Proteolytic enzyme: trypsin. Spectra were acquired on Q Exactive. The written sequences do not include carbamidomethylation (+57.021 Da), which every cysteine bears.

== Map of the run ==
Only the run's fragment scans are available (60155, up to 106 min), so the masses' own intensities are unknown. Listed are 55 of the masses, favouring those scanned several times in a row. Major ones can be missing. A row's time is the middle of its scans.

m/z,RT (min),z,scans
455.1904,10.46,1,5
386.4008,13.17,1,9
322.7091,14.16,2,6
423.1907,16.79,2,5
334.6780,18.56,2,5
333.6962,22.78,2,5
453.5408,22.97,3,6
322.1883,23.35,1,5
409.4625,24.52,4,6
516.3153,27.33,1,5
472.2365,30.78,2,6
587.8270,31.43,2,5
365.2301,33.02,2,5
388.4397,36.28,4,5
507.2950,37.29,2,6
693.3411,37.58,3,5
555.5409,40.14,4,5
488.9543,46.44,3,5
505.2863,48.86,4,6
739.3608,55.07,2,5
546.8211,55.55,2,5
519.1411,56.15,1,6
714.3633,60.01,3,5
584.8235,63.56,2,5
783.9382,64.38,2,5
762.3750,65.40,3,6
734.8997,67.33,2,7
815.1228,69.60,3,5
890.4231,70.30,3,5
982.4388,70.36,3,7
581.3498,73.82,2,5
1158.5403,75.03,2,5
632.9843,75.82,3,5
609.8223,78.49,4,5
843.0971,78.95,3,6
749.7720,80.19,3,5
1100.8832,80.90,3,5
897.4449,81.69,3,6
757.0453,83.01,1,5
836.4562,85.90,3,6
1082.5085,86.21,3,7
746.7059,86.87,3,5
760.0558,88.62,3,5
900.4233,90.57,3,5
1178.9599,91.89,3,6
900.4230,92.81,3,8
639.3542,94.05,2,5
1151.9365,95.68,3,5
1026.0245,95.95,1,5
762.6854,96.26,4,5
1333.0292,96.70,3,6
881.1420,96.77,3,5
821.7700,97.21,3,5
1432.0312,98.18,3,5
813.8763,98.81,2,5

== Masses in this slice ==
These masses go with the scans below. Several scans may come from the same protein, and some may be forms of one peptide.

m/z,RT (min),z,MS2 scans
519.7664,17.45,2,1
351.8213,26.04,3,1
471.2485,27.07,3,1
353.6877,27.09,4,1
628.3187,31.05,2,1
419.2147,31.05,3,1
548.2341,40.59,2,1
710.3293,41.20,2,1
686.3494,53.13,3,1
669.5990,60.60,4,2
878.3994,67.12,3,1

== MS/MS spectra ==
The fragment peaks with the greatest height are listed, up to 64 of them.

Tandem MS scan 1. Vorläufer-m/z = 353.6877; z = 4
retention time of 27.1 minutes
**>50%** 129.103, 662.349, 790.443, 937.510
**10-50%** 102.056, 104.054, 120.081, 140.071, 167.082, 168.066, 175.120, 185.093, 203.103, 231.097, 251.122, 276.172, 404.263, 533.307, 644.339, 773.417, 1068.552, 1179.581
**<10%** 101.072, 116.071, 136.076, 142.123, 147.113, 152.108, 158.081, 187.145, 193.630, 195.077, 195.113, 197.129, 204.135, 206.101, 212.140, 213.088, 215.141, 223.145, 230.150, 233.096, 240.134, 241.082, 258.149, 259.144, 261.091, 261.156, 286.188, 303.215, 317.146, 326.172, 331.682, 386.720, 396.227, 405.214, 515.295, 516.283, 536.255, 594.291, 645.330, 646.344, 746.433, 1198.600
Peptide call: LTEMFKEETKR, firm
Protein: Formate acetyltransferase (pflB, A0AAE6IX37, Treponema phagedenis)
Fragment annotation: 790.443: y6, 662.349: y5, 937.510: y7, 203.103: int(TE-CO), 120.081: Imm-F, 175.120: y1, 404.263: y3, 533.307: y4, 1068.552: y8, 773.417: y6-NH3, 231.097: int(TE), 102.056: Imm-E, 104.054: Imm-M, 1179.581: y9-H2O, 644.339: y5-H2O, 276.172: int(FK), 303.215: y2, 233.096: int(EM-CO), 213.088: int(TE-H2O), 187.145: a2, 230.150: int(TK), 261.091: int(EM), 258.149: y4-H2O²⁺, 386.720: y6-H2O²⁺, 515.295: y4-H2O, 405.214: int(FKE), 193.630: y3-H2O²⁺, 286.188: y2-NH3, 197.129: b2-H2O, 212.140: int(TK-H2O), 516.283: y4-NH3, 536.255: int(EMFK), 326.172: b3-H2O, 215.141: b2, 331.682: y5²⁺

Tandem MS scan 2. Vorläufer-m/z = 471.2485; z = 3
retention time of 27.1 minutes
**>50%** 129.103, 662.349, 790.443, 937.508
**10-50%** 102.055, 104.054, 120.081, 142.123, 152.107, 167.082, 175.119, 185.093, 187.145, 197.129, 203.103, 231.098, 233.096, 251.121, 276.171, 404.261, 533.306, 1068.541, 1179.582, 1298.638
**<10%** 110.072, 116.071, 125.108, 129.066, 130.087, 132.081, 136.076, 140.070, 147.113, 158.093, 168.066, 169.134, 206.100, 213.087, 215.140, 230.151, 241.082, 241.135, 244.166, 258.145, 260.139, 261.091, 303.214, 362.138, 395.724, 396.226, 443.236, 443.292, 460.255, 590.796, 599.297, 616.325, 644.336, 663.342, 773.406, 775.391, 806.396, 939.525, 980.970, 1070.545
The same neutral mass as scan 1, at another charge and at about the same time. The peaks in common include scan 1's y1, y2, y3, y4, y5, y6, y7 and y8.
Peptide call: LTEMFKEETKR, firm
Protein: Formate acetyltransferase (pflB, A0AAE6IX37, Treponema phagedenis)
Fragment annotation: 937.508: y7, 662.349: y5, 790.443: y6, 231.098: int(TE), 175.119: y1, 120.081: Imm-F, 1068.541: y8, 203.103: int(TE-CO), 533.306: y4, 187.145: a2, 1179.582: y9-H2O, 104.054: Imm-M, 1298.638: y10, 233.096: int(EM-CO), 404.261: y3, 276.171: int(FK), 197.129: b2-H2O, 102.055: Imm-E, 213.087: int(TE-H2O), 644.336: y5-H2O, 261.091: int(EM), 395.724: y6²⁺, 362.138: int(TEM), 215.140: b2, 230.151: int(TK), 590.796: y9-NH3²⁺, 303.214: y2, 599.297: y9²⁺, 158.093: y1-NH3, 773.406: y6-NH3, 258.145: int(KE), 460.255: y7-H2O²⁺

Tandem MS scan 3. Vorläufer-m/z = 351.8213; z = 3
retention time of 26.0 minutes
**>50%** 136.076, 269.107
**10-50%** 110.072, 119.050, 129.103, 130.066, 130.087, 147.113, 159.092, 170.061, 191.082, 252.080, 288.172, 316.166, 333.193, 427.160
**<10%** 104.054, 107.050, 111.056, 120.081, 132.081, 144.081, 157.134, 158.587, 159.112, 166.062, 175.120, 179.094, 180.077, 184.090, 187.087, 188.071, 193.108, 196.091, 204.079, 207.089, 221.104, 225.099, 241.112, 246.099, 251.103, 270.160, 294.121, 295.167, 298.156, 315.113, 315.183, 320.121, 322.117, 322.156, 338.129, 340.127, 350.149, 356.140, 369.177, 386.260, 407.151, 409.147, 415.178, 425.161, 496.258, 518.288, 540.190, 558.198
Peptide call: MHSSDYWK, firm
Protein: Formate acetyltransferase (pflB, A0AAE6IX37, Treponema phagedenis)
Fragment annotation: 136.076: Imm-Y, 269.107: b2, 159.092: Imm-W, 110.072: Imm-H, 147.113: y1, 130.087: y1-NH3, 333.193: y2, 129.103: y1-H2O, 316.166: y2-NH3, 427.160: int(HSSD), 241.112: a2, 225.099: int(HS), 356.140: b3, 322.156: int(YW-CO), 104.054: Imm-M, 558.198: b5, 425.161: b4-H2O, 496.258: y3, 338.129: b3-H2O, 540.190: b5-H2O, 350.149: int(YW), 158.587: y2-NH3²⁺, 207.089: int(HS-H2O), 315.183: y2-H2O

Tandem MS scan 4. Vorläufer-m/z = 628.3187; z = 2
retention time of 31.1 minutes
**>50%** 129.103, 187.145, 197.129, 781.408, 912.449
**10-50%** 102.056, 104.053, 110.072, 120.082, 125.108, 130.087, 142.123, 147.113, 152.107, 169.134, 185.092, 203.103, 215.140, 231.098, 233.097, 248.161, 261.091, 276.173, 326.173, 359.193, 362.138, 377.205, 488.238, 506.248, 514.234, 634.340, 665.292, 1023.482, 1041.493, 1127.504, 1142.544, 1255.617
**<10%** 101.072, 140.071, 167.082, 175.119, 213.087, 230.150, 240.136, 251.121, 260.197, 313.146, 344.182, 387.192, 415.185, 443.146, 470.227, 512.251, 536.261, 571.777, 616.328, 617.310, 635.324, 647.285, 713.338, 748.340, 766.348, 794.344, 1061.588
Against scan 1, this peptide measures about 156.10 Da lighter. Recurring here: that scan's b2. Shifted by that mass: that scan's y2 to 147.113 (y1 here), y3 to 248.161 (y2 here), y4 to 377.205 (y3 here), y5 to 506.248 (y4 here), y6 to 634.340 (y5 here).
Peptide call: LTEMFKEETK, firm
Protein: Formate acetyltransferase (pflB, A0AAE6IX37, Treponema phagedenis)
Fragment annotation: 129.103: y1-H2O, 912.449: y7, 197.129: b2-H2O, 781.408: y6, 187.145: a2, 231.098: int(TE), 248.161: y2, 147.113: y1, 1041.493: y8, 506.248: y4, 326.173: b3-H2O, 130.087: y1-NH3, 634.340: y5, 203.103: int(TE-CO), 276.173: int(FK), 120.082: Imm-F, 215.140: b2, 102.056: Imm-E, 1142.544: y9, 359.193: y3-H2O, 233.097: int(EM-CO), 488.238: y4-H2O, 362.138: int(TEM), 104.053: Imm-M, 377.205: y3, 261.091: int(EM), 1023.482: y8-H2O, 344.182: b3, 571.777: y9²⁺, 230.150: y2-H2O, 213.087: int(TE-H2O), 616.328: y5-H2O, 512.251: y8-H2O²⁺, 617.310: y5-NH3

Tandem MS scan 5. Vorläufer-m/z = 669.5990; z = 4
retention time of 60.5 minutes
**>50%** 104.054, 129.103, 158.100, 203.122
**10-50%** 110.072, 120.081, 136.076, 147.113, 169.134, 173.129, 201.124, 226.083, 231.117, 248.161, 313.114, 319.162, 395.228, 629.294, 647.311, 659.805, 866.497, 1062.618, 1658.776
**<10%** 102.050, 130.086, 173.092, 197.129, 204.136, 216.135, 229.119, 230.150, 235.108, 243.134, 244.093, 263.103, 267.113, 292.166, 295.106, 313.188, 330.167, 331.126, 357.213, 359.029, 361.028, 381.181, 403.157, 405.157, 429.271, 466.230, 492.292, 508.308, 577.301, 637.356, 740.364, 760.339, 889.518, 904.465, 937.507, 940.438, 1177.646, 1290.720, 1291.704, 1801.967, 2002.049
Peptide call: MVENSLEAYGYKLDPVTKEIFTK, firm
Protein: Formate acetyltransferase (pflB, A0AAE6IX37, Treponema phagedenis)
Fragment annotation: 203.122: a2, 129.103: y1-H2O, 104.054: Imm-M, 1062.618: y9, 136.076: Imm-Y, 173.129: int(SL-CO), 120.081: Imm-F, 201.124: int(SL), 231.117: b2, 147.113: y1, 169.134: int(PV-CO), 866.497: y7, 248.161: y2, 226.083: int(EN-H2O), 313.114: int(ENS-H2O), 395.228: y3, 130.086: y1-NH3, 244.093: int(EN), 235.108: int(AY), 1801.967: y15, 243.134: int(LE), 230.150: y2-H2O, 2002.049: y17, 1177.646: y10, 637.356: y5, 197.129: int(PV), 357.213: int(KLD), 1290.720: y11, 331.126: int(ENS), 508.308: y4, 292.166: int(YK), 330.167: int(SLE), 229.119: int(VE)

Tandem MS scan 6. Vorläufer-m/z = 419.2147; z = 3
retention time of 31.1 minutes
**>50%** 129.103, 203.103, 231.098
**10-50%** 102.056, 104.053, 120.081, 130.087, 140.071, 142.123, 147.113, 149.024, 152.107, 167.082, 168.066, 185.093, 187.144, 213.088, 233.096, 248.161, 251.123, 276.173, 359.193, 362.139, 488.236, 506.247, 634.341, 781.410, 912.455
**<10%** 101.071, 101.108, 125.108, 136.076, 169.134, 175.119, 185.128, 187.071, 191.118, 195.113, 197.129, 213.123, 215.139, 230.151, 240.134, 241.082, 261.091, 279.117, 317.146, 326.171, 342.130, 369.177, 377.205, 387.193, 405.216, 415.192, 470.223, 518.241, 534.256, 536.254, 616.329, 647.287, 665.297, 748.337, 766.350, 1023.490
The same neutral mass as scan 4, in a different charge state and at about the same time. Recurring here: scan 4's b2, y1, y2, y3, y4, y5, y6 and y7.
Peptide call: LTEMFKEETK, firm
Protein: Formate acetyltransferase (pflB, A0AAE6IX37, Treponema phagedenis)
Fragment annotation: 129.103: y1-H2O, 120.081: Imm-F, 781.410: y6, 248.161: y2, 147.113: y1, 634.341: y5, 912.455: y7, 130.087: y1-NH3, 506.247: y4, 488.236: y4-H2O, 359.193: y3-H2O, 104.053: Imm-M, 187.144: a2, 102.056: Imm-E, 362.139: int(TEM), 536.254: int(EMFK), 230.151: y2-H2O, 1023.490: y8-H2O, 197.129: b2-H2O, 215.139: b2, 616.329: y5-H2O, 377.205: y3, 534.256: int(FKEE), 405.216: int(FKE), 101.108: Imm-K, 326.171: b3-H2O

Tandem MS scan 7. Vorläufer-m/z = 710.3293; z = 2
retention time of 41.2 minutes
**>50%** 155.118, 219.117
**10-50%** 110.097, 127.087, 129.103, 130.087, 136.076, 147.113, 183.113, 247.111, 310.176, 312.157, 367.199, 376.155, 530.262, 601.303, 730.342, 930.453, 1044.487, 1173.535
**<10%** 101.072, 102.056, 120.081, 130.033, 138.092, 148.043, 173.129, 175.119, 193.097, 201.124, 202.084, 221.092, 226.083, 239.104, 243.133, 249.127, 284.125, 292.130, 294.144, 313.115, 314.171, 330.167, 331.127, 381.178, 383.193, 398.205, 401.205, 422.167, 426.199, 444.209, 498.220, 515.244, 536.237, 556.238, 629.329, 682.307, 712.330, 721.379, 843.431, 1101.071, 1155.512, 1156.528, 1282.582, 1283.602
Peptide call: M(+15.99)VENSLEAYGYK, firm
Protein: Formate acetyltransferase (pflB, A0AAE6IX37, Treponema phagedenis)
Fragment annotation: 219.117: a2, 367.199: y3, 136.076: Imm-Y, 530.262: y4, 601.303: y5, 147.113: y1, 247.111: b2, 1173.535: y10, 129.103: y1-H2O, 312.157: b3-CH4SO, 183.113: b2-CH4SO, 730.342: y6, 376.155: b3, 310.176: y2, 130.087: y1-NH3, 930.453: y8, 426.199: b4-CH4SO, 313.115: int(ENS-H2O), 102.056: Imm-E, 843.431: y7, 1156.528: y10-NH3, 292.130: int(AYG), 193.097: int(YG-CO), 221.092: int(YG), 330.167: int(SLE), 173.129: int(SL-CO), 331.127: int(ENS), 201.124: int(SL), 202.084: int(NS), 444.209: int(ENSL), 243.133: int(LE), 314.171: int(LEA), 401.205: int(SLEA), 712.330: y6-H2O

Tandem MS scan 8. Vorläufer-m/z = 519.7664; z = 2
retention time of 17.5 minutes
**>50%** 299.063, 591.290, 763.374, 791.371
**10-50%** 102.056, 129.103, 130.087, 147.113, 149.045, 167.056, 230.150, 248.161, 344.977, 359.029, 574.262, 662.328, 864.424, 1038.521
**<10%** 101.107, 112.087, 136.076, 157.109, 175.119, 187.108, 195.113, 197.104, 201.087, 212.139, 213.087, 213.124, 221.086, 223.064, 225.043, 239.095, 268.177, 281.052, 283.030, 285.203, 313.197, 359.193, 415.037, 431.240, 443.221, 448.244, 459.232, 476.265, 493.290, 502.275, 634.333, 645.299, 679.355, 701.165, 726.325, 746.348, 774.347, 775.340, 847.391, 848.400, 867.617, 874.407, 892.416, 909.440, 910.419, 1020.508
Peptide call: RGVYDAETK, firm
Protein: Formate acetyltransferase (pflB, A0AAE6IX37, Treponema phagedenis)
Fragment annotation: 591.290: b5, 791.371: b7, 763.374: a7, 129.103: y1-H2O, 147.113: y1, 130.087: y1-NH3, 248.161: y2, 662.328: b6, 574.262: b5-NH3, 864.424: a8, 102.056: Imm-E, 1038.521: precursor, 230.150: y2-H2O, 476.265: b4, 448.244: y4, 634.333: a6, 285.203: a3, 136.076: Imm-Y, 359.193: y3-H2O, 197.104: b2-NH3, 101.107: Imm-K, 112.087: Imm-R-NH3, 645.299: b6-NH3, 892.416: b8, 774.347: b7-NH3, 874.407: b8-H2O, 201.087: int(AE), 313.197: b3, 459.232: b4-NH3, 726.325: y6

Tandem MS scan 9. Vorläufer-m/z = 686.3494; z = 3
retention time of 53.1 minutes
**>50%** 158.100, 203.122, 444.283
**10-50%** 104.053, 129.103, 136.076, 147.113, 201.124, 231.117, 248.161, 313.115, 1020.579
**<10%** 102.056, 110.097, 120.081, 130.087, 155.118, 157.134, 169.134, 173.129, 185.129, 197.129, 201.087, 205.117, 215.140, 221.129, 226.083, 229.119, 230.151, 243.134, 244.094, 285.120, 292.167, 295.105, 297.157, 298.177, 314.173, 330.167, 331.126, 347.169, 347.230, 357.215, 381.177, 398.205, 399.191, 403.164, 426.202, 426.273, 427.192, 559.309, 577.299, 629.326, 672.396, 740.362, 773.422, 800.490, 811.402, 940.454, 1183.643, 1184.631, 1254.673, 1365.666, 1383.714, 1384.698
Against scan 5, the neutral mass is about 618.34 Da lighter. Recurring here: that scan's b2, y1 and y2. Moved by the same mass: scan 5's y9 to 444.283 (y4 here), y10 to 559.309 (y5 here), y11 to 672.396 (y6 here), y15 to 1183.643 (y10 here), y17 to 1383.714 (y12 here).
Peptide call: MVENSLEAYGYKLDPVTK, firm
Protein: Formate acetyltransferase (pflB, A0AAE6IX37, Treponema phagedenis)
Fragment annotation: 203.122: a2, 444.283: y4, 104.053: Imm-M, 248.161: y2, 129.103: y1-H2O, 136.076: Imm-Y, 231.117: b2, 1020.579: y9, 313.115: int(ENS-H2O), 201.124: int(SL), 147.113: y1, 1254.673: y11, 1383.714: y12, 1183.643: y10, 173.129: int(SL-CO), 331.126: int(ENS), 226.083: int(EN-H2O), 230.151: y2-H2O, 169.134: int(PV-CO), 672.396: y6, 559.309: y5, 229.119: int(VE), 130.087: y1-NH3, 197.129: int(PV), 243.134: int(LE), 102.056: Imm-E, 800.490: y7, 298.177: int(PVT), 244.094: int(EN), 357.215: int(KLD), 330.167: int(SLE), 314.173: int(LEA), 426.273: y4-H2O, 215.140: int(LE-CO), 347.230: y3, 292.167: int(YK), 201.087: int(EA)

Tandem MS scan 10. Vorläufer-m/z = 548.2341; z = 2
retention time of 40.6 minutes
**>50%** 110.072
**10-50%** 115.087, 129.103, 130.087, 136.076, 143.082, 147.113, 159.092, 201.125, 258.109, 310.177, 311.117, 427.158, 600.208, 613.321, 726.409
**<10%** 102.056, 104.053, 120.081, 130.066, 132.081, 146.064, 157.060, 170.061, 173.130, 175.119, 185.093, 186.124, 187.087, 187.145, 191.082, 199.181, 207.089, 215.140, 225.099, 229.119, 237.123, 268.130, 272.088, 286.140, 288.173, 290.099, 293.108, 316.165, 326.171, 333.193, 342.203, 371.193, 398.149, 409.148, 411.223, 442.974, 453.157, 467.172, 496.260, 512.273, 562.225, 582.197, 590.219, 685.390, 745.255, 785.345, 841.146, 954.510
Against scan 3, this peptide measures about 42.01 Da heavier. Recurring here: scan 3's y1, y2 and y3. Moved by the same mass: scan 3's b2 to 311.117, b3 to 398.149, b5 to 600.208.
Peptide call: (+42.01)-MHSSDYWK, firm
Protein: Formate acetyltransferase (pflB, A0AAE6IX37, Treponema phagedenis)
Fragment annotation: 110.072: Imm-H, 159.092: Imm-W, 136.076: Imm-Y, 129.103: y1-H2O, 130.087: y1-NH3, 147.113: y1, 600.208: b5, 311.117: b2, 427.158: int(HSSD), 333.193: y2, 582.197: b5-H2O, 104.053: Imm-M, 290.099: int(SSD), 225.099: int(HS), 785.345: y6, 146.064: a1, 272.088: int(SSD-H2O), 293.108: b2-H2O, 398.149: b3, 316.165: y2-NH3, 207.089: int(HS-H2O), 496.260: y3, 467.172: b4-H2O, 745.255: b6-H2O
Likely co-fragmented peptide: AADLLTTTYK, charge 2, m/z 548.80; its peaks: 143.082: b2, 258.109: b3, 310.177: y2, 371.193: b4, 411.223: y3, 512.273: y4, 613.321: y5, 954.510: y8

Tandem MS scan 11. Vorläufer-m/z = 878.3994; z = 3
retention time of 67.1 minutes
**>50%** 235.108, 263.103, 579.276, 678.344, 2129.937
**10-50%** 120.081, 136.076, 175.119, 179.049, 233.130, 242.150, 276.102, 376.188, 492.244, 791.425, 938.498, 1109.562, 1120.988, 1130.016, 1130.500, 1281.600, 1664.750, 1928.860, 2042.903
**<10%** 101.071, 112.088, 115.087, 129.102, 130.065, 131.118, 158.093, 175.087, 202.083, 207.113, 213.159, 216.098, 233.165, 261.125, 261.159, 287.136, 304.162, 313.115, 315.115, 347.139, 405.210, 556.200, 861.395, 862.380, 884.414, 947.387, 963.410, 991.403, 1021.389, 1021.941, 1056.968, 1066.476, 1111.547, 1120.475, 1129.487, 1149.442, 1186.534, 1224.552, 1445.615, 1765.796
Peptide call: DFIQSNYTPYTGDGNFLVSSTER, carrying a sodium ion in place of a proton (+21.982 Da) at an undetermined site, good
Protein: Formate acetyltransferase (pflB, A0AAE6IX37, Treponema phagedenis)
Fragment annotation: 235.108: a2, 678.344: y6, 2129.937: y19, 263.103: b2, 579.276: y5, 120.081: Imm-F, 791.425: y7, 175.119: y1, 1109.562: y10, 1664.750: y15, 136.076: Imm-Y, 2042.903: y18, 938.498: y8, 233.130: int(PY-CO), 242.150: int(IQ), 1928.860: y17, 1120.988: y20-NH3²⁺, 376.188: b3, 492.244: y4, 1765.796: y16, 101.071: Imm-Q, 233.165: int(FI-CO), 1021.941: y18²⁺, 1129.487: y20²⁺, 202.083: int(SN), 261.125: int(PY), 287.136: y2-NH3, 112.088: Imm-R-NH3, 304.162: y2, 1056.968: y19-NH3²⁺, 158.093: y1-NH3, 261.159: int(FI), 405.210: y3, 213.159: int(LV), 1066.476: b9, 216.098: int(QS), 556.200: int(PYTGD(+21.98))

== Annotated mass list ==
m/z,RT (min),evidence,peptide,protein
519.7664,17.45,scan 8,RGVYDAETK,pflB
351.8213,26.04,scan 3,MHSSDYWK,pflB
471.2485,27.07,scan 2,LTEMFKEETKR,pflB
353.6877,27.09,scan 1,LTEMFKEETKR,pflB
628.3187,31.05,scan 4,LTEMFKEETK,pflB
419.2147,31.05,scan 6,LTEMFKEETK,pflB
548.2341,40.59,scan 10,(+42.01)-MHSSDYWK,pflB
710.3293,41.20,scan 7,M(+15.99)VENSLEAYGYK,pflB
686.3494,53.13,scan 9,MVENSLEAYGYKLDPVTK,pflB
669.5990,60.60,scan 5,MVENSLEAYGYKLDPVTKEIFTK,pflB
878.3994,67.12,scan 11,DFIQSNYTPYTGDGNFLVSSTER + a sodium ion in place of a proton (+21.982 Da) (site open),pflB

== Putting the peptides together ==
- Scans 1, 2, 3, 4, 5, 6, 7, 8, 9, 10 and 11: 8 peptides of Formate acetyltransferase (pflB, A0AAE6IX37, Treponema phagedenis). These scans cover residues 2-9, 24-46, 54-72 and 113-135 of its 746 residues.